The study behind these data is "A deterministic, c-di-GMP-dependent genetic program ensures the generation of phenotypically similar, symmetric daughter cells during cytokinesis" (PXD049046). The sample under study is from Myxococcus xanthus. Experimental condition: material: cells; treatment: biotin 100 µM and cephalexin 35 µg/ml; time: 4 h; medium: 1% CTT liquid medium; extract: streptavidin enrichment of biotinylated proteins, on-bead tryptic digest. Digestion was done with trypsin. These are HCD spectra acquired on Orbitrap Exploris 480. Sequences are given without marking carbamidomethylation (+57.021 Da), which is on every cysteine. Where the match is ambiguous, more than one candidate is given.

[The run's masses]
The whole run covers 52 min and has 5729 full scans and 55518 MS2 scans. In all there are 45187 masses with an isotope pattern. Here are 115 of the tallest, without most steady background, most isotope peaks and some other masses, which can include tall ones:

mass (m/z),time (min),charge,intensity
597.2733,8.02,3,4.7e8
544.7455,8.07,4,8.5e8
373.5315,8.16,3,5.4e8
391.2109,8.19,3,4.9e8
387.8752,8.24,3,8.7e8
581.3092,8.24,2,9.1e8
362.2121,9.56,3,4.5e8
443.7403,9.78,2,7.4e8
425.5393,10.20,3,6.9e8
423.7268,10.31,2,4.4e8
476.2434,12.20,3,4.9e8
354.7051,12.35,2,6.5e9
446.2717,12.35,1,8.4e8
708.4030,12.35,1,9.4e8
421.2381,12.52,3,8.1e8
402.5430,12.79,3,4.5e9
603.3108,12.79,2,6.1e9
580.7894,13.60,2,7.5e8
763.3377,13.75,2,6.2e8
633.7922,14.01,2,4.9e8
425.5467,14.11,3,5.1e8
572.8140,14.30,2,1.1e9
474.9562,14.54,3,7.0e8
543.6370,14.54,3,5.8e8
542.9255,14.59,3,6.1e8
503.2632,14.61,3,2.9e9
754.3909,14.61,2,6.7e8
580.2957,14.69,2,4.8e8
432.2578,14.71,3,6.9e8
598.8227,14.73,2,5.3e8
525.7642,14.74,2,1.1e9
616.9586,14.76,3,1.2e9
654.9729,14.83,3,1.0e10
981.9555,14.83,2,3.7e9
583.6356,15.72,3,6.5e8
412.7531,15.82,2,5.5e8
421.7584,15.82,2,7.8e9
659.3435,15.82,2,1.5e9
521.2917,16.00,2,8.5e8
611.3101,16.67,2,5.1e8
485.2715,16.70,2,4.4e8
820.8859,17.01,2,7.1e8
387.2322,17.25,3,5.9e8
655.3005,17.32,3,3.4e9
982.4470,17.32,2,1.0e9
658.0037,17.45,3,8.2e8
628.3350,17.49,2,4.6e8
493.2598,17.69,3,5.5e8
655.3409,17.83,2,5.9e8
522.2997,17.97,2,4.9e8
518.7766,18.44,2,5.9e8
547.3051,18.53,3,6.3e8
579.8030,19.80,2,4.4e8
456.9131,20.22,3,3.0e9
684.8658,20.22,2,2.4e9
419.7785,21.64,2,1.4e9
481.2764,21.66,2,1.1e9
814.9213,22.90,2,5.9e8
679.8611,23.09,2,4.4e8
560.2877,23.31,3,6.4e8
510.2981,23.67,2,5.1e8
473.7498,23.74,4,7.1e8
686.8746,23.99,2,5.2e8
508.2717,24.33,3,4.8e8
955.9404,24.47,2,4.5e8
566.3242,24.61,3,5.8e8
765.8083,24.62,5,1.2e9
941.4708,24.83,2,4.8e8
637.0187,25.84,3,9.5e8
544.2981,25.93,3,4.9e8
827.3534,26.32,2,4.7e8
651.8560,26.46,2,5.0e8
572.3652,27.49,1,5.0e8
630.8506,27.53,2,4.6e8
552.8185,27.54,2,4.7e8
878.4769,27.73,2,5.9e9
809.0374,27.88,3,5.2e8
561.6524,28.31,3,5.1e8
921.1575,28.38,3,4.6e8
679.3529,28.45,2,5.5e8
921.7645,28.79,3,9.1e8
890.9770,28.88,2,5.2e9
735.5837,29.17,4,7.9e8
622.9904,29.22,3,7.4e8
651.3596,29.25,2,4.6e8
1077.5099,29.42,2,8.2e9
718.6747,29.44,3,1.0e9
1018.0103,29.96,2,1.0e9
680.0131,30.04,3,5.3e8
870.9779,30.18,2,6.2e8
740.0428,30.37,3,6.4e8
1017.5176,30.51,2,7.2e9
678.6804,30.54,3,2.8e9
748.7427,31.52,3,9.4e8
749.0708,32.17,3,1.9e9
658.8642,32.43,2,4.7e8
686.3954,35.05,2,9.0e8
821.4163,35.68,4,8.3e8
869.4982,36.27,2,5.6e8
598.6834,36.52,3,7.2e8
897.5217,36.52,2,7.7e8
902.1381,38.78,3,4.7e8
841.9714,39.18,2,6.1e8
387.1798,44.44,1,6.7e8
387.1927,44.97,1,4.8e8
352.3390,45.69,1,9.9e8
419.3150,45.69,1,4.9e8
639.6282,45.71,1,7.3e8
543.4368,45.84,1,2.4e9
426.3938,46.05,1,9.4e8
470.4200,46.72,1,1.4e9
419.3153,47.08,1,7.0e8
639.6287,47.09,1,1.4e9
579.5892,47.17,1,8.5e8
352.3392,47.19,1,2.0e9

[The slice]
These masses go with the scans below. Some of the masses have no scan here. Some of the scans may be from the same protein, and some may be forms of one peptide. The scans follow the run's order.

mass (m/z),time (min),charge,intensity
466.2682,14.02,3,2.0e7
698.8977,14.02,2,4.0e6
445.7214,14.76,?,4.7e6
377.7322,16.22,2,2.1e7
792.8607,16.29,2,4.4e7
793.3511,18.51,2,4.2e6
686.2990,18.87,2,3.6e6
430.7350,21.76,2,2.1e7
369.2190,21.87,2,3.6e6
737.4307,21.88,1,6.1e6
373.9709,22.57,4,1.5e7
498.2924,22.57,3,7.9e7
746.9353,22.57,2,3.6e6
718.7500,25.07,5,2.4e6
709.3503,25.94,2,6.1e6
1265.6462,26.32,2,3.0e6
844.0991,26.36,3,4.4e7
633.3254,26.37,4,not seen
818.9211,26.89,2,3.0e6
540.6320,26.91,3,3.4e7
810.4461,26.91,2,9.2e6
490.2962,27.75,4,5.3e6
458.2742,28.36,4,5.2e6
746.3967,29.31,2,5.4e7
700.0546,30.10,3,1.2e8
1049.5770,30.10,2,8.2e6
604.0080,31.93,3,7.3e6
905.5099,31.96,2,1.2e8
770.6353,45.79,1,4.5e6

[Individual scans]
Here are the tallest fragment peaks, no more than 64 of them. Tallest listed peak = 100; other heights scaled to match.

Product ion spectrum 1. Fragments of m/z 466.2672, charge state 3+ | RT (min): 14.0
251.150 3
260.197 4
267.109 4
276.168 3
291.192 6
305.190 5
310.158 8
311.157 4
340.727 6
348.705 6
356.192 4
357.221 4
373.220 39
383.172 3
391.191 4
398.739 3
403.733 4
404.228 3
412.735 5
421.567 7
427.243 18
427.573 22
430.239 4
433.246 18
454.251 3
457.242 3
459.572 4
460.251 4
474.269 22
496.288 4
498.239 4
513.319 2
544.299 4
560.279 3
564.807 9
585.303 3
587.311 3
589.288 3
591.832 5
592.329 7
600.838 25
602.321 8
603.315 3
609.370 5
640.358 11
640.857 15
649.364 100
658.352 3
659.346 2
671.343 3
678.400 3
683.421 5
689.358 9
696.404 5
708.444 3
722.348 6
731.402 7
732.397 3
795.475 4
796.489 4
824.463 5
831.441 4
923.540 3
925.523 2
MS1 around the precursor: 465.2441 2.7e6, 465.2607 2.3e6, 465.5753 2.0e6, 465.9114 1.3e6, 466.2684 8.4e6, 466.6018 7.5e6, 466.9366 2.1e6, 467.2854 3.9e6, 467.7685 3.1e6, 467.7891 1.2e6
Assignment: VPLREISQTPTR, probability 99%
Protein: Phosphomethylpyrimidine synthase (thiC, Q1D4L3)
Fragment matches:
m/z 276.168: y2 +TR
m/z 373.220: y3 +P
m/z 474.269: y4 +T
m/z 602.321: y5 +Q
m/z 689.358: y6 +S
m/z 544.299: y9^2+ +REI
m/z 600.838: y10^2+ +L
m/z 649.364: y11^2+ +P
m/z 433.246: y11^3+
m/z 708.444: b6
m/z 795.475: b7 +S
m/z 923.540: b8 +Q
m/z 356.192: y3-NH3
m/z 457.242: y4-NH3
m/z 585.303: y5-NH3
m/z 671.343: y6-H2O
m/z 591.832: y10-H2O^2+
m/z 592.329: y10-NH3^2+
m/z 640.358: y11-H2O^2+
m/z 640.857: y11-NH3^2+
m/z 496.288: PLRE internal
m/z 609.370: PLREI internal
m/z 696.404: PLREIS internal

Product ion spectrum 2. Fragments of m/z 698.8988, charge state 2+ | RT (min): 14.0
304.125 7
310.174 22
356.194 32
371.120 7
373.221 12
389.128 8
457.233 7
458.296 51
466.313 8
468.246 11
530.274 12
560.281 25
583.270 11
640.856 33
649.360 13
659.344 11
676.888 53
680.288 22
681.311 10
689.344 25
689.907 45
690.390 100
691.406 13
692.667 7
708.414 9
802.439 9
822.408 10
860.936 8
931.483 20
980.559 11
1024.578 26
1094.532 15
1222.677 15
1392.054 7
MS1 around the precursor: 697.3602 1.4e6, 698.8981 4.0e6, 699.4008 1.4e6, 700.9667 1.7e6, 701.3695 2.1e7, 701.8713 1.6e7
Assignment: VPLREISQTPTR, probability 90%
Protein: Phosphomethylpyrimidine synthase (thiC, Q1D4L3)
Fragment matches:
m/z 373.221: y3 +PTR
m/z 802.439: y7
m/z 931.483: y8 +E
m/z 649.360: y11^2+ +PLR
m/z 466.313: b4
m/z 1024.578: b9
m/z 1222.677: b11 +PT
m/z 356.194: y3-NH3
m/z 640.856: y11-NH3^2+
m/z 691.406: b6-NH3
m/z 690.390: parent-NH3^2+

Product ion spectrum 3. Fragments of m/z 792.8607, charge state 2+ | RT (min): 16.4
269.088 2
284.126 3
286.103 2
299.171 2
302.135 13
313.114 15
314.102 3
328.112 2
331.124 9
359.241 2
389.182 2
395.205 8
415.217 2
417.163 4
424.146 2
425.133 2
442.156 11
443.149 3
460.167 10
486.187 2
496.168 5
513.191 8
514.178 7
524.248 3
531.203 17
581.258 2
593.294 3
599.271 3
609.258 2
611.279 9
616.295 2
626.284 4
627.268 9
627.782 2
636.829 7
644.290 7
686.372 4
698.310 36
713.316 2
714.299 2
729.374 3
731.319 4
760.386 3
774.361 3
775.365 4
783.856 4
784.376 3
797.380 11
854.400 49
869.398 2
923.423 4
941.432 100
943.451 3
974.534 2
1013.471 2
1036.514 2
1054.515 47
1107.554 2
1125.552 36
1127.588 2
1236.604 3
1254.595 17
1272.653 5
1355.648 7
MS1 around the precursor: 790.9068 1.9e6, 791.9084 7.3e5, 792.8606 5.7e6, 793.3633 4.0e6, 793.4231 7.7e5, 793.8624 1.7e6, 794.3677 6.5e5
Assignment: NDTEALSGVSSEYGR, probability 99%
Protein: Phosphomethylpyrimidine synthase (thiC, Q1D4L3)
Fragment matches:
m/z 395.205: y3 +YGR
m/z 524.248: y4 +E
m/z 611.279: y5 +S
m/z 698.310: y6 +S
m/z 797.380: y7 +V
m/z 854.400: y8 +G
m/z 941.432: y9 +S
m/z 1054.515: y10 +L
m/z 1125.552: y11 +A
m/z 1254.595: y12 +E
m/z 1355.648: y13 +T
m/z 331.124: b3 +NDT
m/z 460.167: b4 +E
m/z 531.203: b5 +A
m/z 644.290: b6 +L
m/z 731.319: b7 +S
m/z 923.423: y9-H2O
m/z 1036.514: y10-H2O
m/z 313.114: b3-H2O
m/z 442.156: b4-H2O
m/z 513.191: b5-H2O
m/z 514.178: b5-NH3
m/z 626.284: b6-H2O
m/z 713.316: b7-H2O
m/z 714.299: b7-NH3
m/z 869.398: b9-H2O
m/z 616.295: a6
m/z 783.856: parent-H2O^2+
m/z 284.126: TEA-H2O internal
m/z 302.135: TEA internal
m/z 415.217: TEAL internal
m/z 417.163: DTEA internal

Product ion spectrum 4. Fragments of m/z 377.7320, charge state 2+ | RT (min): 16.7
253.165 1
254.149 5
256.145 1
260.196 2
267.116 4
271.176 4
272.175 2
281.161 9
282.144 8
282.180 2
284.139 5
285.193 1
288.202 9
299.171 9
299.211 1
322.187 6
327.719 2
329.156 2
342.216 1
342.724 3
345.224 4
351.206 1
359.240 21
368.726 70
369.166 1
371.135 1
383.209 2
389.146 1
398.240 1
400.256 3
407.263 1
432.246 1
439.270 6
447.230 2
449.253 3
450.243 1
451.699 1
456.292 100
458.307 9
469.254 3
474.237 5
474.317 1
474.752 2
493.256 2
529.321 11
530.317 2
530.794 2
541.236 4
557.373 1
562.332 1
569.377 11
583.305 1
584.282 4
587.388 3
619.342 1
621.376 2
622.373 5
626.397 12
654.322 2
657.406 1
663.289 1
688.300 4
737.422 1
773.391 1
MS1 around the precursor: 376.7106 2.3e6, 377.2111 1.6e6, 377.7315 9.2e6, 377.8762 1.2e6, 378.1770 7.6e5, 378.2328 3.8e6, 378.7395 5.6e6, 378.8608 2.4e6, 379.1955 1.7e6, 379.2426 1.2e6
Assignment: QGLPALR, probability 95%
Protein: Phosphomethylpyrimidine synthase (thiC, Q1D4L3)
Fragment matches:
m/z 288.202: y2 +LR
m/z 359.240: y3 +A
m/z 456.292: y4 +P
m/z 569.377: y5 +L
m/z 285.193: y5^2+
m/z 626.397: y6 +G
m/z 299.171: b3 +QGL
m/z 342.216: y3-NH3
m/z 439.270: y4-NH3
m/z 281.161: b3-H2O
m/z 282.144: b3-NH3
m/z 449.253: b5-H2O
m/z 562.332: b6-H2O
m/z 271.176: a3
m/z 368.726: parent-H2O^2+
m/z 282.180: LPA internal

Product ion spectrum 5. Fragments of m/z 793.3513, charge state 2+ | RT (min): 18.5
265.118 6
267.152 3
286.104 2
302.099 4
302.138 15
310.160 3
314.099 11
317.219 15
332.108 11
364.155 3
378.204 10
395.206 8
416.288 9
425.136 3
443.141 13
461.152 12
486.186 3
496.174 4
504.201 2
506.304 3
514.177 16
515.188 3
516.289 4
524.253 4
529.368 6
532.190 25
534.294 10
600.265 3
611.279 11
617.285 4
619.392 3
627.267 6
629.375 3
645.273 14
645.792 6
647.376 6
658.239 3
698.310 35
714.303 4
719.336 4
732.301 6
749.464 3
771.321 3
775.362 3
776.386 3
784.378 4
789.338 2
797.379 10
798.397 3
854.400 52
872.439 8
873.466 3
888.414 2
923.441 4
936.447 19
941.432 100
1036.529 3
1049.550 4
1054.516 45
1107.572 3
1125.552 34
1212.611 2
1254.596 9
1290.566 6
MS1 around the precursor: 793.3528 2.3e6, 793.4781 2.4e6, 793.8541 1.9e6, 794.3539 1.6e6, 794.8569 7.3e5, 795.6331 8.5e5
Compared with scan 3, the neutral mass is about 0.98 Da heavier. Shared peaks include that scan's y5, y6, y7, y8, y9, y10, y11 and y12. Moved by the same mass: that scan's b3 to 332.108, b4 to 461.152, b5 to 532.190, b6 to 645.273, b7 to 732.301.
Assignment: N[Deamidated]DTEALSGVSSEYGR, probability 99%
Protein: Phosphomethylpyrimidine synthase (thiC, Q1D4L3)
Fragment matches:
m/z 395.206: y3 +YGR
m/z 611.279: y5 +SE
m/z 698.310: y6 +S
m/z 797.379: y7 +V
m/z 854.400: y8 +G
m/z 941.432: y9 +S
m/z 1054.516: y10 +L
m/z 1125.552: y11 +A
m/z 1254.596: y12 +E
m/z 332.108: b3 +N[Deamidated]DT
m/z 461.152: b4 +E
m/z 532.190: b5 +A
m/z 645.273: b6 +L
m/z 732.301: b7 +S
m/z 314.099: b3-H2O
m/z 443.141: b4-H2O
m/z 514.177: b5-H2O
m/z 627.267: b6-H2O
m/z 771.321: b8-H2O

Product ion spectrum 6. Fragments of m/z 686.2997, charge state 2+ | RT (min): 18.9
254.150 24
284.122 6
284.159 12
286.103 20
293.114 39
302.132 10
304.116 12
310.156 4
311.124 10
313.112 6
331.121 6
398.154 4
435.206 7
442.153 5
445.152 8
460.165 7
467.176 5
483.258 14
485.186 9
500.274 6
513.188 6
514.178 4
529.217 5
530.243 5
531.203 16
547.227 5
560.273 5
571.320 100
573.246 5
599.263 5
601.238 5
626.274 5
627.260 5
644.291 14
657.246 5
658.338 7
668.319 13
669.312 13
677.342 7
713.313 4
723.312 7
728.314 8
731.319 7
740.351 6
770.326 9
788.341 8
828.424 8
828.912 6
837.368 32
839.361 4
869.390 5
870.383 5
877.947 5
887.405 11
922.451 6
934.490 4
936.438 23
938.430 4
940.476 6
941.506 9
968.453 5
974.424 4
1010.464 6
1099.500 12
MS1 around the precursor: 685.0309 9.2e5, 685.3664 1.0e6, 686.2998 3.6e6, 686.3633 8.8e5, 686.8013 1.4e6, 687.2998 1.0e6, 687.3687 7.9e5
Relative to scan 3, the neutral mass is about 213.12 Da lighter. Shared peaks include that scan's b3, b4, b5, b6 and b7. Shifted by that mass: that scan's y4 to 311.124 (y2 here), y5 to 398.154 (y3 here), y6 to 485.186 (y4 here), y9 to 728.314 (y7 here).
Assignment: NDTEALSGVSSEY, probability 99%
Protein: Phosphomethylpyrimidine synthase (thiC, Q1D4L3)
Fragment matches:
m/z 311.124: y2 +EY
m/z 398.154: y3 +S
m/z 485.186: y4 +S
m/z 728.314: y7 +SGV
m/z 331.121: b3 +NDT
m/z 460.165: b4 +E
m/z 531.203: b5 +A
m/z 644.291: b6 +L
m/z 731.319: b7 +S
m/z 788.341: b8 +G
m/z 887.405: b9 +V
m/z 974.424: b10 +S
m/z 293.114: y2-H2O
m/z 467.176: y4-H2O
m/z 313.112: b3-H2O
m/z 442.153: b4-H2O
m/z 513.188: b5-H2O
m/z 514.178: b5-NH3
m/z 626.274: b6-H2O
m/z 627.260: b6-NH3
m/z 713.313: b7-H2O
m/z 770.326: b8-H2O
m/z 869.390: b9-H2O
m/z 870.383: b9-NH3
m/z 284.122: TEA-H2O internal
m/z 286.103: SSE-H2O internal
m/z 302.132: TEA internal
m/z 304.116: SSE internal

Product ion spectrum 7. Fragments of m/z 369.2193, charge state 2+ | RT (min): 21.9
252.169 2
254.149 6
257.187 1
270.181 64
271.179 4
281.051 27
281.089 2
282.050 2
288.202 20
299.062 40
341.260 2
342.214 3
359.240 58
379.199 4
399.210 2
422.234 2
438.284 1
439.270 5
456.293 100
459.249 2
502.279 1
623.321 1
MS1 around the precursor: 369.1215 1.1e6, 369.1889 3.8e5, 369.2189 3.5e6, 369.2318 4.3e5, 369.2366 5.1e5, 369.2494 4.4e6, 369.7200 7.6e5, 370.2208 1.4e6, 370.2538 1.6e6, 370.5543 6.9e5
Against scan 4, this peptide measures about 17.03 Da lighter. Shared peaks include scan 4's y2, y3 and y4.
Assignment: [Gln->pyro-Glu]-QGLPALR, probability 98%
Protein: Phosphomethylpyrimidine synthase (thiC, Q1D4L3)
Fragment matches:
m/z 288.202: y2 +LR
m/z 359.240: y3 +A
m/z 456.293: y4 +P
m/z 379.199: b4
m/z 271.179: y2-NH3
m/z 342.214: y3-NH3
m/z 438.284: y4-H2O
m/z 439.270: y4-NH3
m/z 254.149: a3

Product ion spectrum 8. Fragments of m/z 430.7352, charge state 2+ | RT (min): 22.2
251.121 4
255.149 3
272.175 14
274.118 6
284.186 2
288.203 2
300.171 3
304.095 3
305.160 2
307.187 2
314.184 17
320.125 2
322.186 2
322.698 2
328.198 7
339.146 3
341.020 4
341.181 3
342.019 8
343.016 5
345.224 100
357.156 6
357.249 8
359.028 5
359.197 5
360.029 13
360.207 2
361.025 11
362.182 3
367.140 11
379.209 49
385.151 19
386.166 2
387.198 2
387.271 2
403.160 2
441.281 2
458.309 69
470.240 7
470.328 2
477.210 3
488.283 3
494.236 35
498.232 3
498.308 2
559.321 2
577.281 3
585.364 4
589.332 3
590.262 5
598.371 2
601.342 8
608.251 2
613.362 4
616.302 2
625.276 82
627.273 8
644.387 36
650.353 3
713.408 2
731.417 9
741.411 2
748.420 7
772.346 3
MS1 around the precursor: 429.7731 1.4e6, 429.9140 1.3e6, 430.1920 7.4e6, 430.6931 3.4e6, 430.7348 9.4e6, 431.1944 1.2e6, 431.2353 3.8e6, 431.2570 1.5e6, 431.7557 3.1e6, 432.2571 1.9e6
Assignment: ESWILGR, probability 90%
Protein: Phosphomethylpyrimidine synthase (thiC, Q1D4L3)
Fragment matches:
m/z 345.224: y3 +LGR
m/z 458.309: y4 +I
m/z 644.387: y5 +W
m/z 322.698: y5^2+
m/z 731.417: y6 +S
m/z 403.160: b3 +ESW
m/z 328.198: y3-NH3
m/z 441.281: y4-NH3
m/z 314.184: y5-NH3^2+
m/z 713.408: y6-H2O
m/z 385.151: b3-H2O
m/z 498.232: b4-H2O
m/z 272.175: WI-CO internal
m/z 274.118: SW internal
m/z 300.171: WI internal
Apparently also in the isolation window: SFMDGFR/2 at m/z 430.19, with y2 322.186, y3 379.209, y4 494.236, y5 625.276, y6 772.346

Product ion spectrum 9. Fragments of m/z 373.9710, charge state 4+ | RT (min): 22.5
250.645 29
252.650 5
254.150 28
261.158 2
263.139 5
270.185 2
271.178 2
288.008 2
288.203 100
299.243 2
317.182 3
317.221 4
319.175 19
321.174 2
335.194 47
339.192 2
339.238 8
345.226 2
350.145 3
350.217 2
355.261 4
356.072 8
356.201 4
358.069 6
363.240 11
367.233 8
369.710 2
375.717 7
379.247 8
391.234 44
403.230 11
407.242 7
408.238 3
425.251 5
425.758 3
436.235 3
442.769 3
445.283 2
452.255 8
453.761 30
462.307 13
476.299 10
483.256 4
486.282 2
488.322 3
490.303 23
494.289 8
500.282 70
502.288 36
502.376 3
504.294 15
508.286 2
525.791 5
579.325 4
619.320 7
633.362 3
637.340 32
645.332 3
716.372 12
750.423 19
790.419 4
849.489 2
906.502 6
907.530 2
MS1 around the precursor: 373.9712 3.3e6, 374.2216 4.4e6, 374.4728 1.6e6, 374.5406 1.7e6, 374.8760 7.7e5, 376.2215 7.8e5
Assignment: KVYVPGVLHPDLR, probability 99%
Protein: Phosphomethylpyrimidine synthase (thiC, Q1D4L3)
Fragment matches:
m/z 288.203: y2 +LR
m/z 403.230: y3 +D
m/z 500.282: y4 +P
m/z 250.645: y4^2+
m/z 637.340: y5 +H
m/z 319.175: y5^2+
m/z 750.423: y6 +L
m/z 375.717: y6^2+
m/z 849.489: y7 +V
m/z 425.251: y7^2+
m/z 453.761: y8^2+ +G
m/z 502.288: y9^2+ +P
m/z 335.194: y9^3+
m/z 317.182: y11^4+ +YV
m/z 391.234: b3 +KVY
m/z 490.303: b4 +V
m/z 271.178: y2-NH3
m/z 483.256: y4-NH3
m/z 363.240: a3
m/z 462.307: a4
m/z 254.150: VPG internal
m/z 263.139: VY internal
m/z 350.145: HPD internal
m/z 350.217: VLH internal
m/z 367.233: PGVL internal
m/z 407.242: GVLH internal
m/z 504.294: PGVLH internal

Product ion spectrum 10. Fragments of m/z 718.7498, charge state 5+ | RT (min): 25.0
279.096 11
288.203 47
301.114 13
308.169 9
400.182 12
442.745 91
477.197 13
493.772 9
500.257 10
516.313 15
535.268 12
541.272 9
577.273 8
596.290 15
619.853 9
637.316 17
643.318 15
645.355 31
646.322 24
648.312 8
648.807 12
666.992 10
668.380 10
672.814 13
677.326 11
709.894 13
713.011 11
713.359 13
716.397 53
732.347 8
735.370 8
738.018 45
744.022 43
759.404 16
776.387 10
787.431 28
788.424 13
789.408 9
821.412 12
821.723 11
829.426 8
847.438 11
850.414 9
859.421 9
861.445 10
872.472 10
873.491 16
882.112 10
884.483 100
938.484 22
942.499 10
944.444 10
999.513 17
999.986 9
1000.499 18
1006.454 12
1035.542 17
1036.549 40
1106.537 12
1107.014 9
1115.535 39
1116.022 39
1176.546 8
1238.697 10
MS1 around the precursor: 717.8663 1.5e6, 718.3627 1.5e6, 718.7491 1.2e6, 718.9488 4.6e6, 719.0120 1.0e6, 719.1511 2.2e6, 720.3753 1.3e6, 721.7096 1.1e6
Assignment: LGHGPDAKETANPPVHVYDSSGPYTDPAAELDLR, probability 90%
Protein: Phosphomethylpyrimidine synthase (thiC, Q1D4L3)
Fragment matches:
m/z 288.203: y2 +LR
m/z 516.313: y4 +LD
m/z 645.355: y5 +E
m/z 716.397: y6 +A
m/z 787.431: y7 +A
m/z 884.483: y8 +P
m/z 442.745: y8^2+
m/z 999.513: y9 +D
m/z 500.257: y9^2+
m/z 308.169: b3 +LGH
m/z 577.273: b6 +GPD
m/z 648.312: b7 +A
m/z 596.290: b12^2+
m/z 541.272: b16^3+
m/z 999.986: b19^2+ +VYD
m/z 666.992: b19^3+
m/z 1115.535: b22^2+ +SSG
m/z 744.022: b22^3+
m/z 1107.014: b22-NH3^2+
m/z 279.096: YD internal
m/z 477.197: PYTD internal
Apparently also in the isolation window: DANVYLIGEEVGR/2 at m/z 717.87, with b3 301.114, b4 400.182, y7 759.404, b7 789.408, y9 1035.542

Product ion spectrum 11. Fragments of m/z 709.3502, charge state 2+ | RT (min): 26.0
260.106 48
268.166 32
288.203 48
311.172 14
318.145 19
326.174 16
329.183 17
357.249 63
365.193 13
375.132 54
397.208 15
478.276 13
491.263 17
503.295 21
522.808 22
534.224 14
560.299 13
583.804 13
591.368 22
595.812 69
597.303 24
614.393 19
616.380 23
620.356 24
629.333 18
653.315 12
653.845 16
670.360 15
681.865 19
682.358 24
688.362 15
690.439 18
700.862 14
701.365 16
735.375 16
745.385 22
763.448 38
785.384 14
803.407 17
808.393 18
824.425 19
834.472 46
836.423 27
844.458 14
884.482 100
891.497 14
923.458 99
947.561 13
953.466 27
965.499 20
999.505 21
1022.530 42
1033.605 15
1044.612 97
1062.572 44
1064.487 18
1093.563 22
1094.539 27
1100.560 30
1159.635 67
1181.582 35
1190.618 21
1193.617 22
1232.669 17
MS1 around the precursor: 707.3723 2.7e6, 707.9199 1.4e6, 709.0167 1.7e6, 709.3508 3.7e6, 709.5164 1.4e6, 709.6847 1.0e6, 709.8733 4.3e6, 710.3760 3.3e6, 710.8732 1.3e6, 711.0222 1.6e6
Against scan 10, the neutral mass is about 2172.03 Da lighter. Recurring here: that scan's y2, y8 and y9.
Assignment: GPYTDPAAELDLR, probability 55%
Protein: Phosphomethylpyrimidine synthase (thiC, Q1D4L3), if the peptide is right
Fragment matches:
m/z 288.203: y2 +LR
m/z 884.482: y8
m/z 999.505: y9 +D
m/z 1100.560: y10 +T
m/z 318.145: b3 +GPY
m/z 534.224: b5 +TD

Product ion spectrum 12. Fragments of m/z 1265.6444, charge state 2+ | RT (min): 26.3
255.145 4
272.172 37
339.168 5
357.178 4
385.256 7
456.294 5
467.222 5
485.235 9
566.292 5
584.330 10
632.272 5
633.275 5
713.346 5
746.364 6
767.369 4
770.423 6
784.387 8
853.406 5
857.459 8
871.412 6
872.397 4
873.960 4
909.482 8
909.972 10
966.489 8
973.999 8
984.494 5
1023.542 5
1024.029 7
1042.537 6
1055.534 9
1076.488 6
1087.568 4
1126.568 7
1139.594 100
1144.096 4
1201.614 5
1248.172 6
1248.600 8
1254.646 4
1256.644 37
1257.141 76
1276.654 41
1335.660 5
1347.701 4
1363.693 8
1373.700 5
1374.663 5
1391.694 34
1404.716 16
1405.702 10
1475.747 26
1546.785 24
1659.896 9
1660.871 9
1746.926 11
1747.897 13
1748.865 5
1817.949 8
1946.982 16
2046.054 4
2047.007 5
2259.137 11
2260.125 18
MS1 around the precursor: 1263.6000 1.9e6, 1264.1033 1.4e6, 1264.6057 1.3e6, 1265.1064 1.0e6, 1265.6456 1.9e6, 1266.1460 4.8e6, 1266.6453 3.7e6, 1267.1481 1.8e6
Assignment: ENLQVEASLAAQHPGQSWGAAIPR, probability 99%
Protein: Phosphomethylpyrimidine synthase (thiC, Q1D4L3)
Fragment matches:
m/z 272.172: y2 +PR
m/z 385.256: y3 +I
m/z 456.294: y4 +A
m/z 770.423: y7 +WGA
m/z 857.459: y8 +S
m/z 1042.537: y10 +GQ
m/z 1139.594: y11 +P
m/z 1276.654: y12 +H
m/z 1404.716: y13 +Q
m/z 1475.747: y14 +A
m/z 1546.785: y15 +A
m/z 1659.896: y16 +L
m/z 1746.926: y17 +S
m/z 873.960: y17^2+
m/z 1817.949: y18 +A
m/z 909.482: y18^2+
m/z 1946.982: y19 +E
m/z 973.999: y19^2+
m/z 2046.054: y20 +V
m/z 1023.542: y20^2+
m/z 1087.568: y21^2+ +Q
m/z 1144.096: y22^2+ +L
m/z 357.178: b3 +ENL
m/z 485.235: b4 +Q
m/z 713.346: b6 +VE
m/z 784.387: b7 +A
m/z 871.412: b8 +S
m/z 984.494: b9 +L
m/z 1055.534: b10 +A
m/z 1126.568: b11 +A
m/z 1254.646: b12 +Q
m/z 1391.694: b13 +H
m/z 2259.137: b22
m/z 255.145: y2-NH3
m/z 339.168: b3-H2O
m/z 467.222: b4-H2O
m/z 566.292: b5-H2O
m/z 767.369: b7-NH3
m/z 853.406: b8-H2O
m/z 966.489: b9-H2O
m/z 1373.700: b13-H2O
m/z 1374.663: b13-NH3
m/z 1363.693: a13
m/z 1256.644: parent-H2O^2+
m/z 1257.141: parent-NH3^2+
m/z 2260.125: b22 13C

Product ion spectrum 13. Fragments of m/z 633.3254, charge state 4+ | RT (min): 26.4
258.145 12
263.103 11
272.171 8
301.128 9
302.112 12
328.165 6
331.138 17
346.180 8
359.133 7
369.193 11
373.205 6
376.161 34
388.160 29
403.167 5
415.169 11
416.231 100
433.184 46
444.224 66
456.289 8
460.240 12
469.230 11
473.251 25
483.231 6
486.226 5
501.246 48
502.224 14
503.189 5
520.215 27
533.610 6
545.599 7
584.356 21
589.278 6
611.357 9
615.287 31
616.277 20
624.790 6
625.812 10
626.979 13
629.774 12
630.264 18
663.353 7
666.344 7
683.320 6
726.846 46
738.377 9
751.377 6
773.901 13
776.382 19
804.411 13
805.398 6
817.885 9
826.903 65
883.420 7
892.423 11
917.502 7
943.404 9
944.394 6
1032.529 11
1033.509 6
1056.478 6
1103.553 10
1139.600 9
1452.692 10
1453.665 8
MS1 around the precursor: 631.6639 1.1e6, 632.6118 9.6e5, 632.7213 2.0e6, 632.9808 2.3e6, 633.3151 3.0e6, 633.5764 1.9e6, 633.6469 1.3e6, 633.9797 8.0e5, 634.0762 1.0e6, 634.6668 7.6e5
Same neutral mass as scan 12, in a different charge state and at about the same time. Recurring here: that scan's y2, y4 and y11.
Assignment: ENLQVEASLAAQHPGQSWGAAIPR, probability 90%
Protein: Phosphomethylpyrimidine synthase (thiC, Q1D4L3)
Fragment matches:
m/z 272.171: y2 +PR
m/z 456.289: y4 +AI
m/z 584.356: y6 +GA
m/z 1139.600: y11
m/z 738.377: y14^2+ +AQH
m/z 773.901: y15^2+ +A
Apparently also in the isolation window: LMTVSDFADITKDSPEK/3 at m/z 632.98, with b3 346.180, y4 460.240, y7 804.411, y9 1032.529, y10 1103.553, y13 1452.692

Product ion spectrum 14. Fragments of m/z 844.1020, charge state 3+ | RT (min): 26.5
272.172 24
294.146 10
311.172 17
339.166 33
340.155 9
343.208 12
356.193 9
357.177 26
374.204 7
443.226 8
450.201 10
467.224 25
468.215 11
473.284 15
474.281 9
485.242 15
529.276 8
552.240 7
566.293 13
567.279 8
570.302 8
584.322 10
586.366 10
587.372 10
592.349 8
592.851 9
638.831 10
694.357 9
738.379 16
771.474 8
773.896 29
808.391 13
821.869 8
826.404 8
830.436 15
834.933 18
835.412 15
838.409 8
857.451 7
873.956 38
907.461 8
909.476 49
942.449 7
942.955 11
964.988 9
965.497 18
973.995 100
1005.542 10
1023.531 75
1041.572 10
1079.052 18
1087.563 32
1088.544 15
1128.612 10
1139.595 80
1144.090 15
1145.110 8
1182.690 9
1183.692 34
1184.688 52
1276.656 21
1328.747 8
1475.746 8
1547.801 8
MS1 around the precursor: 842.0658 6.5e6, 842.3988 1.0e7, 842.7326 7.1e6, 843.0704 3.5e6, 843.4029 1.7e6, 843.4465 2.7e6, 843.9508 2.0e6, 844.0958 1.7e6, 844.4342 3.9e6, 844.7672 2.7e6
The same neutral mass as scan 12, at another charge and at about the same time. Shared peaks include that scan's y11, y12, y14, y17^2+, y18^2+, y19^2+, y20^2+ and y21^2+.
Assignment: ENLQVEASLAAQHPGQSWGAAIPR, probability 99%
Protein: Phosphomethylpyrimidine synthase (thiC, Q1D4L3)
Fragment matches:
m/z 272.172: y2 +PR
m/z 1139.595: y11
m/z 570.302: y11^2+
m/z 1276.656: y12 +H
m/z 638.831: y12^2+
m/z 1475.746: y14 +AQ
m/z 738.379: y14^2+
m/z 773.896: y15^2+ +A
m/z 830.436: y16^2+ +L
m/z 873.956: y17^2+ +S
m/z 909.476: y18^2+ +A
m/z 973.995: y19^2+ +E
m/z 1023.531: y20^2+ +V
m/z 1087.563: y21^2+ +Q
m/z 357.177: b3 +ENL
m/z 964.988: y19-H2O^2+
m/z 1079.052: y21-NH3^2+
m/z 339.166: b3-H2O
m/z 340.155: b3-NH3
m/z 467.224: b4-H2O
m/z 566.293: b5-H2O
m/z 567.279: b5-NH3
m/z 356.193: NLQ internal
m/z 965.497: y19-H2O^2+ 13C

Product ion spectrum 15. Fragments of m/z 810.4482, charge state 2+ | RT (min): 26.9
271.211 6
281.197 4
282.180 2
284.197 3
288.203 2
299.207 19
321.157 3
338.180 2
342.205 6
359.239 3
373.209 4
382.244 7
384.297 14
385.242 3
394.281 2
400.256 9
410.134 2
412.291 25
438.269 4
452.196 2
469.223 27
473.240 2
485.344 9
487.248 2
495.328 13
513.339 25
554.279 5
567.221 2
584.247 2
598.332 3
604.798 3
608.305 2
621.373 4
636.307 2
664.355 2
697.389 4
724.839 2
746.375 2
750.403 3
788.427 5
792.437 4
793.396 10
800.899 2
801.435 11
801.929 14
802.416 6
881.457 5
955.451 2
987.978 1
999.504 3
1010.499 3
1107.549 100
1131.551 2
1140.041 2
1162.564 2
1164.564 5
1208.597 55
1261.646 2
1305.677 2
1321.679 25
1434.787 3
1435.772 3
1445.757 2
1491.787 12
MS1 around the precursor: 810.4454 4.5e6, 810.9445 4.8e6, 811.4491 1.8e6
Assignment: KGIITPEMEYVALR, probability 99%
Protein: Phosphomethylpyrimidine synthase (thiC, Q1D4L3)
Fragment matches:
m/z 288.203: y2 +LR
m/z 359.239: y3 +A
m/z 621.373: y5 +YV
m/z 881.457: y7 +ME
m/z 1010.499: y8 +E
m/z 1107.549: y9 +P
m/z 554.279: y9^2+
m/z 1208.597: y10 +T
m/z 604.798: y10^2+
m/z 1321.679: y11 +I
m/z 1491.787: y13 +GI
m/z 299.207: b3 +KGI
m/z 412.291: b4 +I
m/z 513.339: b5 +T
m/z 1261.646: b11
m/z 1445.757: b13 +AL
m/z 281.197: b3-H2O
m/z 282.180: b3-NH3
m/z 394.281: b4-H2O
m/z 495.328: b5-H2O
m/z 271.211: a3
m/z 384.297: a4
m/z 485.344: a5
m/z 801.435: parent-H2O^2+
m/z 801.929: parent-NH3^2+
m/z 284.197: GII internal
m/z 385.242: GIIT internal

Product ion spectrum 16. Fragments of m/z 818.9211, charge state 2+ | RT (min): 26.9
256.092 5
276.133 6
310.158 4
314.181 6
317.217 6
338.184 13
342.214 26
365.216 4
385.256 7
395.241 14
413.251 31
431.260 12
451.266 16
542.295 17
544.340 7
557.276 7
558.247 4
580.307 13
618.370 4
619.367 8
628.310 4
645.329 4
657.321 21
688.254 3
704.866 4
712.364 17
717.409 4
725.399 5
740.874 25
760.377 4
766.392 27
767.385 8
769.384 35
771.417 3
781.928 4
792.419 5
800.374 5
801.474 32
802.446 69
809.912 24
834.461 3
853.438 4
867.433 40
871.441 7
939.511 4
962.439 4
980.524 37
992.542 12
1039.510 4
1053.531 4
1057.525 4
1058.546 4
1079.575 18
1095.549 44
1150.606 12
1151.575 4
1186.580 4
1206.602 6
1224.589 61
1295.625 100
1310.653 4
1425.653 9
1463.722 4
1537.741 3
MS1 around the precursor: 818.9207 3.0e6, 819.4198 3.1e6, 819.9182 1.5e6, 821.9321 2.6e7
Assignment: VGGKAEDLTWELYR, probability 99%
Protein: Phosphomethylpyrimidine synthase (thiC, Q1D4L3)
Fragment matches:
m/z 338.184: y2 +YR
m/z 451.266: y3 +L
m/z 580.307: y4 +E
m/z 766.392: y5 +W
m/z 867.433: y6 +T
m/z 980.524: y7 +L
m/z 1095.549: y8 +D
m/z 1224.589: y9 +E
m/z 1295.625: y10 +A
m/z 712.364: y11^2+ +K
m/z 740.874: y12^2+ +G
m/z 769.384: y13^2+ +G
m/z 342.214: b4
m/z 413.251: b5 +A
m/z 542.295: b6 +E
m/z 657.321: b7 +D
m/z 871.441: b9 +LT
m/z 1057.525: b10 +W
m/z 1186.580: b11 +E
m/z 1463.722: y12-NH3
m/z 760.377: y13-H2O^2+
m/z 395.241: b5-H2O
m/z 853.438: b9-H2O
m/z 1039.510: b10-H2O
m/z 385.256: a5
m/z 809.912: parent-H2O^2+
m/z 314.181: GGKA internal

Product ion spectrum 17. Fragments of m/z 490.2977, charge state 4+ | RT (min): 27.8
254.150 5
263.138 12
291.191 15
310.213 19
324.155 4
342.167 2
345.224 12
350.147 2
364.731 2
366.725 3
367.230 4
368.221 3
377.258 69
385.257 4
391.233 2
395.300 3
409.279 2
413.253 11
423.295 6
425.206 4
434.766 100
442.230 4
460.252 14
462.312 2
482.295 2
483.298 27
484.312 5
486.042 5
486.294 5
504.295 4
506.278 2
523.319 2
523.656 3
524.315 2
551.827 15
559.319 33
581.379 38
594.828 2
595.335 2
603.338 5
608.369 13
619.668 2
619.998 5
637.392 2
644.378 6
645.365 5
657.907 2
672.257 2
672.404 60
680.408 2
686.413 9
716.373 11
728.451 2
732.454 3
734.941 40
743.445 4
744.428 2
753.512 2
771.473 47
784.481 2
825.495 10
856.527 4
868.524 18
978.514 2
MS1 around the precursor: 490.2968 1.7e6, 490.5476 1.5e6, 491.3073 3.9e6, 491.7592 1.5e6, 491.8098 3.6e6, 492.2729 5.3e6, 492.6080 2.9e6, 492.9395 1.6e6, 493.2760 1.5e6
Relative to scan 9, this peptide measures about 465.31 Da heavier. Recurring here: that scan's b3. Moved by the same mass, divided by the ion's charge: scan 9's y2 to 753.512 (y6 here), y4^2+ to 483.298 (y8^2+ here), y5^2+ to 551.827 (y9^2+ here), y6^2+ to 608.369 (y10^2+ here), y7^2+ to 657.907 (y11^2+ here).
Assignment: KVYVPGVLHPDLRVPLR, probability 99%
Protein: Phosphomethylpyrimidine synthase (thiC, Q1D4L3)
Fragment matches:
m/z 385.257: y3 +PLR
m/z 753.512: y6 +LRV
m/z 377.258: y6^2+
m/z 434.766: y7^2+ +D
m/z 483.298: y8^2+ +P
m/z 551.827: y9^2+ +H
m/z 368.221: y9^3+
m/z 608.369: y10^2+ +L
m/z 657.907: y11^2+ +V
m/z 686.413: y12^2+ +G
m/z 734.941: y13^2+ +P
m/z 784.481: y14^2+ +V
m/z 523.319: y14^3+
m/z 391.233: b3 +KVY
m/z 644.378: b6 +VPG
m/z 743.445: b7 +V
m/z 856.527: b8 +L
m/z 603.338: b11^2+ +HPD
m/z 594.828: b11-NH3^2+
m/z 486.042: parent-NH3^4+
m/z 254.150: VPG internal
m/z 263.138: VY internal
m/z 310.213: VPL internal
m/z 350.147: HPD internal
m/z 504.295: PGVLH internal
m/z 486.294: parent-NH3^4+ 13C
m/z 523.656: y14^3+ 13C
m/z 595.335: b11-NH3^2+ 13C

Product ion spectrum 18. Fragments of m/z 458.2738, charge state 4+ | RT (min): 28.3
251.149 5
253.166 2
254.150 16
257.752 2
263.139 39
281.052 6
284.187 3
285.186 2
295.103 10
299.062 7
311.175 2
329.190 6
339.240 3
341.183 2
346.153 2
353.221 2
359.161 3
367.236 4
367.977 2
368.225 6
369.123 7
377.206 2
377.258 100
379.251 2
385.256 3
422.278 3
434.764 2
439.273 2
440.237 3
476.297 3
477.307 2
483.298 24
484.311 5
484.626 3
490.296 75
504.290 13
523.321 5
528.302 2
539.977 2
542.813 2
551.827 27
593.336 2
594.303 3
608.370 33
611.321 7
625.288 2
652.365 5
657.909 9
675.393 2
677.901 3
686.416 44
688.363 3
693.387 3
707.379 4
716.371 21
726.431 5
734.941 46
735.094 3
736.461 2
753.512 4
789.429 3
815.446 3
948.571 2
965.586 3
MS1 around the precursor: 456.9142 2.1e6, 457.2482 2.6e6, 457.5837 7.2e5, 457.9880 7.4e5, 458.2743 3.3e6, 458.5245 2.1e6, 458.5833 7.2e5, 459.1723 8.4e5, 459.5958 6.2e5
Against scan 17, this peptide measures about 128.10 Da lighter. Recurring here: that scan's y8^2+, y9^2+, y9^3+, y10^2+, y11^2+, y12^2+, y13^2+ and y14^3+. Moved by the same mass: that scan's b3 to 263.139 (b2 here).
Assignment: VYVPGVLHPDLRVPLR, probability 99%
Protein: Phosphomethylpyrimidine synthase (thiC, Q1D4L3)
Fragment matches:
m/z 385.256: y3 +PLR
m/z 753.512: y6 +LRV
m/z 377.258: y6^2+
m/z 965.586: y8 +PD
m/z 483.298: y8^2+
m/z 551.827: y9^2+ +H
m/z 368.225: y9^3+
m/z 608.370: y10^2+ +L
m/z 657.909: y11^2+ +V
m/z 686.416: y12^2+ +G
m/z 734.941: y13^2+ +P
m/z 490.296: y13^3+
m/z 523.321: y14^3+ +V
m/z 263.139: b2 +VY
m/z 948.571: y8-NH3
m/z 677.901: y12-NH3^2+
m/z 726.431: y13-NH3^2+
m/z 251.149: LH internal
m/z 254.150: VPG internal
m/z 353.221: VPGV internal
m/z 367.236: PGVL internal
m/z 504.290: PGVLH internal

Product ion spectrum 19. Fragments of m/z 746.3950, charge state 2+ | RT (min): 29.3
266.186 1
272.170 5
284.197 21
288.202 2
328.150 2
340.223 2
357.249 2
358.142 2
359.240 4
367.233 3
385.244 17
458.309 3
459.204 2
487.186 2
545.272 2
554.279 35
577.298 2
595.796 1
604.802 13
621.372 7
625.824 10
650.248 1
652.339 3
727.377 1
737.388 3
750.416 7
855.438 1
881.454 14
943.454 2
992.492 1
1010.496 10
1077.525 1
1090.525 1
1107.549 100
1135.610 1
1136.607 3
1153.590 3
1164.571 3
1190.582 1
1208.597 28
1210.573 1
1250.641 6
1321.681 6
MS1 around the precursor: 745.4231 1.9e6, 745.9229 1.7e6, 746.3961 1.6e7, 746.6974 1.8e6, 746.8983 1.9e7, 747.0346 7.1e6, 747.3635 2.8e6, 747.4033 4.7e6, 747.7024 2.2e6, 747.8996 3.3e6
Compared with scan 15, the neutral mass is about 128.11 Da lighter. The peaks in common include that scan's y5, y7, y8, y9, y9^2+, y10, y10^2+ and y11.
Assignment: GIITPEMEYVALR, probability 99%
Protein: Phosphomethylpyrimidine synthase (thiC, Q1D4L3)
Fragment matches:
m/z 288.202: y2 +LR
m/z 359.240: y3 +A
m/z 458.309: y4 +V
m/z 621.372: y5 +Y
m/z 750.416: y6 +E
m/z 881.454: y7 +M
m/z 1010.496: y8 +E
m/z 1107.549: y9 +P
m/z 554.279: y9^2+
m/z 1208.597: y10 +T
m/z 604.802: y10^2+
m/z 1321.681: y11 +I
m/z 284.197: b3 +GII
m/z 385.244: b4 +T
m/z 992.492: y8-H2O
m/z 1090.525: y9-NH3
m/z 545.272: y9-H2O^2+
m/z 1190.582: y10-H2O
m/z 595.796: y10-H2O^2+
m/z 652.339: y11-H2O^2+
m/z 266.186: b3-H2O
m/z 367.233: b4-H2O
m/z 357.249: a4
m/z 737.388: parent-H2O^2+
m/z 328.150: TPE internal
m/z 358.142: PEM internal
m/z 487.186: PEME internal
m/z 650.248: PEMEY internal
Apparently also in the isolation window: MQSSLNAQGAPPLSEEYLFR/3 at m/z 746.70, with y5 727.377, y7 943.454, y9 1153.590, y10 1250.641

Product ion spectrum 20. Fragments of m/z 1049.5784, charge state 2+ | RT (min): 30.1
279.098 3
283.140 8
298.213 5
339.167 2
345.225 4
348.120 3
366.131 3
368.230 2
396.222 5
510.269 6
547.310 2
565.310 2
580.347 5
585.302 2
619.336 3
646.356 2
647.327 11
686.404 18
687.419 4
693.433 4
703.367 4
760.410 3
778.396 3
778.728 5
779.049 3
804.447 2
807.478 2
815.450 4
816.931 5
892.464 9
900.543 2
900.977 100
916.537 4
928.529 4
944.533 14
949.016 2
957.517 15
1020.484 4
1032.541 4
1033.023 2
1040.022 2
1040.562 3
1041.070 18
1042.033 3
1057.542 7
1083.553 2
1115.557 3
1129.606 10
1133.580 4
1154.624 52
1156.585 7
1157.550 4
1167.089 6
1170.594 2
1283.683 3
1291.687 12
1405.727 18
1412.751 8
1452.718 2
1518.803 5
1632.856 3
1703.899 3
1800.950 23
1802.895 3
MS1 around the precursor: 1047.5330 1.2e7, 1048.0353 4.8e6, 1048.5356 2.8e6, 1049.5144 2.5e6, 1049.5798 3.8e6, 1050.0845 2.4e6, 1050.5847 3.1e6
Assignment: AIIPANINHPELEPMIIGR, probability 99%
Protein: Phosphomethylpyrimidine synthase (thiC, Q1D4L3)
Fragment matches:
m/z 345.225: y3 +IGR
m/z 686.404: y6 +PMI
m/z 815.450: y7 +E
m/z 928.529: y8 +L
m/z 1154.624: y10 +PE
m/z 1291.687: y11 +H
m/z 1405.727: y12 +N
m/z 703.367: y12^2+
m/z 1518.803: y13 +I
m/z 1632.856: y14 +N
m/z 816.931: y14^2+
m/z 1703.899: y15 +A
m/z 1800.950: y16 +P
m/z 900.977: y16^2+
m/z 957.517: y17^2+ +I
m/z 298.213: b3 +AII
m/z 580.347: b6 +PAN
m/z 693.433: b7 +I
m/z 807.478: b8 +N
m/z 944.533: b9 +H
m/z 1412.751: b13
m/z 892.464: y16-NH3^2+
m/z 949.016: y17-NH3^2+
m/z 916.537: a9
m/z 1041.070: parent-NH3^2+
m/z 283.140: PAN internal
m/z 396.222: IPAN internal
m/z 510.269: PANIN internal
m/z 647.327: PANINH internal

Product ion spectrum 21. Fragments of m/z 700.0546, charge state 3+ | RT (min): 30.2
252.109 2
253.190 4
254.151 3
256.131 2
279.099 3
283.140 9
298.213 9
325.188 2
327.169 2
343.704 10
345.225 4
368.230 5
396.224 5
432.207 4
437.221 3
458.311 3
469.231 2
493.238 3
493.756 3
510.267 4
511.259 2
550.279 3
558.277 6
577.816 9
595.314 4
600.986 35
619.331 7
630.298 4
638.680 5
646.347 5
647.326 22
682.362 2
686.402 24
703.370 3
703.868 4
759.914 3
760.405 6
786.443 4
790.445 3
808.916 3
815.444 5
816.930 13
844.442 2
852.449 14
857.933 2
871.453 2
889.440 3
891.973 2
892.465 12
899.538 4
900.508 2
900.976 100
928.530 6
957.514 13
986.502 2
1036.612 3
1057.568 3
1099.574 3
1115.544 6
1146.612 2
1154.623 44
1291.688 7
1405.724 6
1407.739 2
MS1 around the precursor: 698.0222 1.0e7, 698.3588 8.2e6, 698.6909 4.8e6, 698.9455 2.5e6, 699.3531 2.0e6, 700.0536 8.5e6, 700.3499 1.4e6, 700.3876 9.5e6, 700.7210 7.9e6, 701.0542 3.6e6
Same neutral mass as scan 20, in a different charge state and at about the same time. Recurring here: scan 20's y8, y10, y11, y12, y12^2+, y14^2+, y16^2+ and y17^2+.
Assignment: AIIPANINHPELEPMIIGR, probability 99%
Protein: Phosphomethylpyrimidine synthase (thiC, Q1D4L3)
Fragment matches:
m/z 345.225: y3 +IGR
m/z 458.311: y4 +I
m/z 686.402: y6 +PM
m/z 343.704: y6^2+
m/z 815.444: y7 +E
m/z 928.530: y8 +L
m/z 1057.568: y9 +E
m/z 1154.623: y10 +P
m/z 577.816: y10^2+
m/z 1291.688: y11 +H
m/z 646.347: y11^2+
m/z 1405.724: y12 +N
m/z 703.370: y12^2+
m/z 759.914: y13^2+ +I
m/z 816.930: y14^2+ +N
m/z 852.449: y15^2+ +A
m/z 900.976: y16^2+ +P
m/z 600.986: y16^3+
m/z 957.514: y17^2+ +I
m/z 638.680: y17^3+
m/z 298.213: b3 +AII
m/z 891.973: y16-H2O^2+
m/z 892.465: y16-NH3^2+
m/z 790.445: b8-NH3
m/z 252.109: NH internal
m/z 283.140: PAN internal
m/z 396.224: IPAN internal
m/z 469.231: PELE internal
m/z 510.267: PANIN internal
m/z 647.326: PANINH internal
m/z 703.868: y12^2+ 13C

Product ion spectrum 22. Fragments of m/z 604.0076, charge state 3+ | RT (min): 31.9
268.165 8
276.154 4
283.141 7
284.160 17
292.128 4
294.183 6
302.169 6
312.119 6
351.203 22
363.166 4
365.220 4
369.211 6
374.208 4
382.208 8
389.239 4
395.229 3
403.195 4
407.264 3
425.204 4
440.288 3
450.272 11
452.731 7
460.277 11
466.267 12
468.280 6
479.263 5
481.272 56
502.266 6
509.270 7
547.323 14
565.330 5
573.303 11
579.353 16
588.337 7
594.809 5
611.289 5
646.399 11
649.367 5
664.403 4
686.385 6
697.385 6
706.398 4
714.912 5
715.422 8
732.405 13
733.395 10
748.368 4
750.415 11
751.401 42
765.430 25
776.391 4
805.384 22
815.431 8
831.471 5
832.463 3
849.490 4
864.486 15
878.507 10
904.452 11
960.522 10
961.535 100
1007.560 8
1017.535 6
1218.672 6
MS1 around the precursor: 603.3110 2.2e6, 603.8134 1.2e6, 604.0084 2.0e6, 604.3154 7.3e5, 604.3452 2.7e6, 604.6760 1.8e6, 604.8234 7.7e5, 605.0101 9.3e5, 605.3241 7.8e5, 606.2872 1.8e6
Assignment: NAPVPIGTVPIYQALEK, probability 99%
Protein: Phosphomethylpyrimidine synthase (thiC, Q1D4L3)
Fragment matches:
m/z 276.154: y2 +EK
m/z 389.239: y3 +L
m/z 460.277: y4 +A
m/z 588.337: y5 +Q
m/z 751.401: y6 +Y
m/z 864.486: y7 +I
m/z 961.535: y8 +P
m/z 481.272: y8^2+
m/z 1218.672: y11 +GTV
m/z 714.912: y13^2+ +PI
m/z 283.141: b3 +NAP
m/z 382.208: b4 +V
m/z 479.263: b5 +P
m/z 649.367: b7 +IG
m/z 750.415: b8 +T
m/z 849.490: b9 +V
m/z 706.398: y13-NH3^2+
m/z 732.405: b8-H2O
m/z 733.395: b8-NH3
m/z 831.471: b9-H2O
m/z 832.463: b9-NH3
m/z 268.165: APV internal
m/z 292.128: YQ internal
m/z 294.183: PVP internal
m/z 363.166: YQA internal
m/z 365.220: APVP internal
m/z 369.211: PIGT internal
m/z 374.208: PIY internal
m/z 407.264: PVPI internal
m/z 468.280: PIGTV internal
m/z 502.266: PIYQ internal
m/z 565.330: PVPIGT internal
m/z 573.303: PIYQA internal
m/z 686.385: PIYQAL internal
Apparently also in the isolation window: STLVGHDTFTK/2 at m/z 603.31, with b3 302.169, y3 395.229, y6 748.368, y7 805.384, y8 904.452, y9 1017.535

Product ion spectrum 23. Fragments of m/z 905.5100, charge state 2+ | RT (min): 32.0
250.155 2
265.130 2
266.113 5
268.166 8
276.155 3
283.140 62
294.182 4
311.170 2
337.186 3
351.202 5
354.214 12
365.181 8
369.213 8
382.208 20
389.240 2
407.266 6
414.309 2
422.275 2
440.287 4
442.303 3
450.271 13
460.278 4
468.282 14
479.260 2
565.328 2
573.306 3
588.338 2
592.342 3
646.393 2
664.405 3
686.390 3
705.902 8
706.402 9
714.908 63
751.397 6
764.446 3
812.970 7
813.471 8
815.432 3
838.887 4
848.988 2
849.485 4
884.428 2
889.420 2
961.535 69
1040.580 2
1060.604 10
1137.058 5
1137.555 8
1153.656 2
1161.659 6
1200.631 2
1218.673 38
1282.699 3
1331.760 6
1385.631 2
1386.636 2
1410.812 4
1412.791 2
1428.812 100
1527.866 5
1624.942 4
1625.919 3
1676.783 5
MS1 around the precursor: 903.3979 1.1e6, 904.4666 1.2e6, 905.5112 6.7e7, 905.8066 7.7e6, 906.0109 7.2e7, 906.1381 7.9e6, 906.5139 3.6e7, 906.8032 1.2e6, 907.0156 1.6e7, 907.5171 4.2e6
The same neutral mass as scan 22, in a different charge state and at about the same time. Recurring here: that scan's y2, y3, y4, y5, y6, y8, y11 and y13^2+.
Assignment: NAPVPIGTVPIYQALEK, probability 99%
Protein: Phosphomethylpyrimidine synthase (thiC, Q1D4L3)
Fragment matches:
m/z 276.155: y2 +EK
m/z 389.240: y3 +L
m/z 460.278: y4 +A
m/z 588.338: y5 +Q
m/z 751.397: y6 +Y
m/z 961.535: y8 +PI
m/z 1060.604: y9 +V
m/z 1161.659: y10 +T
m/z 1218.673: y11 +G
m/z 1331.760: y12 +I
m/z 1428.812: y13 +P
m/z 714.908: y13^2+
m/z 1527.866: y14 +V
m/z 764.446: y14^2+
m/z 1624.942: y15 +P
m/z 812.970: y15^2+
m/z 283.140: b3 +NAP
m/z 382.208: b4 +V
m/z 479.260: b5 +P
m/z 592.342: b6 +I
m/z 849.485: b9 +GTV
m/z 1410.812: y13-H2O
m/z 705.902: y13-H2O^2+
m/z 706.402: y13-NH3^2+
m/z 265.130: b3-H2O
m/z 266.113: b3-NH3
m/z 365.181: b4-NH3
m/z 354.214: a4
m/z 268.166: APV internal
m/z 294.182: PVP internal
m/z 369.213: PIGT internal
m/z 407.266: PVPI internal
m/z 468.282: PIGTV internal
m/z 573.306: PIYQA internal
m/z 686.390: PIYQAL internal
m/z 813.471: y15^2+ 13C

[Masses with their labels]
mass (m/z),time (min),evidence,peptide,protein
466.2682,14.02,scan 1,VPLREISQTPTR,thiC
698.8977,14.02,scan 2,VPLREISQTPTR,thiC
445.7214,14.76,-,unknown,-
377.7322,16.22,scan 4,QGLPALR,thiC
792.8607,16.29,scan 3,NDTEALSGVSSEYGR,thiC
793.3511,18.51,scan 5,N[Deamidated]DTEALSGVSSEYGR,thiC
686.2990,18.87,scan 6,NDTEALSGVSSEY,thiC
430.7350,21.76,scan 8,ESWILGR,thiC
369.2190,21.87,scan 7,[Gln->pyro-Glu]-QGLPALR,thiC
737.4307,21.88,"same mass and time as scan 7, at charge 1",[Gln->pyro-Glu]-QGLPALR,thiC
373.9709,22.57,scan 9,KVYVPGVLHPDLR,thiC
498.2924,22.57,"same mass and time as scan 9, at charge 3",KVYVPGVLHPDLR,thiC
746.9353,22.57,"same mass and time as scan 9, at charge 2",KVYVPGVLHPDLR,thiC
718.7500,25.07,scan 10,LGHGPDAKETANPPVHVYDSSGPYTDPAAELDLR,thiC
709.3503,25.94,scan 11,GPYTDPAAELDLR (uncertain),"thiC, if the peptide is right"
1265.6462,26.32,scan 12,ENLQVEASLAAQHPGQSWGAAIPR,thiC
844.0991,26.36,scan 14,ENLQVEASLAAQHPGQSWGAAIPR,thiC
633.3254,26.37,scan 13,ENLQVEASLAAQHPGQSWGAAIPR,thiC
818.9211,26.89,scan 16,VGGKAEDLTWELYR,thiC
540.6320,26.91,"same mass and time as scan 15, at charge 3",KGIITPEMEYVALR,thiC
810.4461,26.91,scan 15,KGIITPEMEYVALR,thiC
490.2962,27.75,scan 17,KVYVPGVLHPDLRVPLR,thiC
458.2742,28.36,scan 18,VYVPGVLHPDLRVPLR,thiC
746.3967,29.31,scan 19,GIITPEMEYVALR,thiC
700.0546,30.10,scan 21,AIIPANINHPELEPMIIGR,thiC
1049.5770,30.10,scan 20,AIIPANINHPELEPMIIGR,thiC
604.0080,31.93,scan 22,NAPVPIGTVPIYQALEK,thiC
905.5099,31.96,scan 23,NAPVPIGTVPIYQALEK,thiC
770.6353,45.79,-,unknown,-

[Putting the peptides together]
- Scans 1, 2, 3, 4, 5, 6, 7, 8, 9, 10, 12, 13, 14, 15, 16, 17, 18, 19, 20, 21, 22 and 23: 15 peptides of Phosphomethylpyrimidine synthase (thiC, Q1D4L3). These scans cover residues 28-115, 151-188, 204-222 and 278-308 of its 624 residues. Scan 11 may belong here too.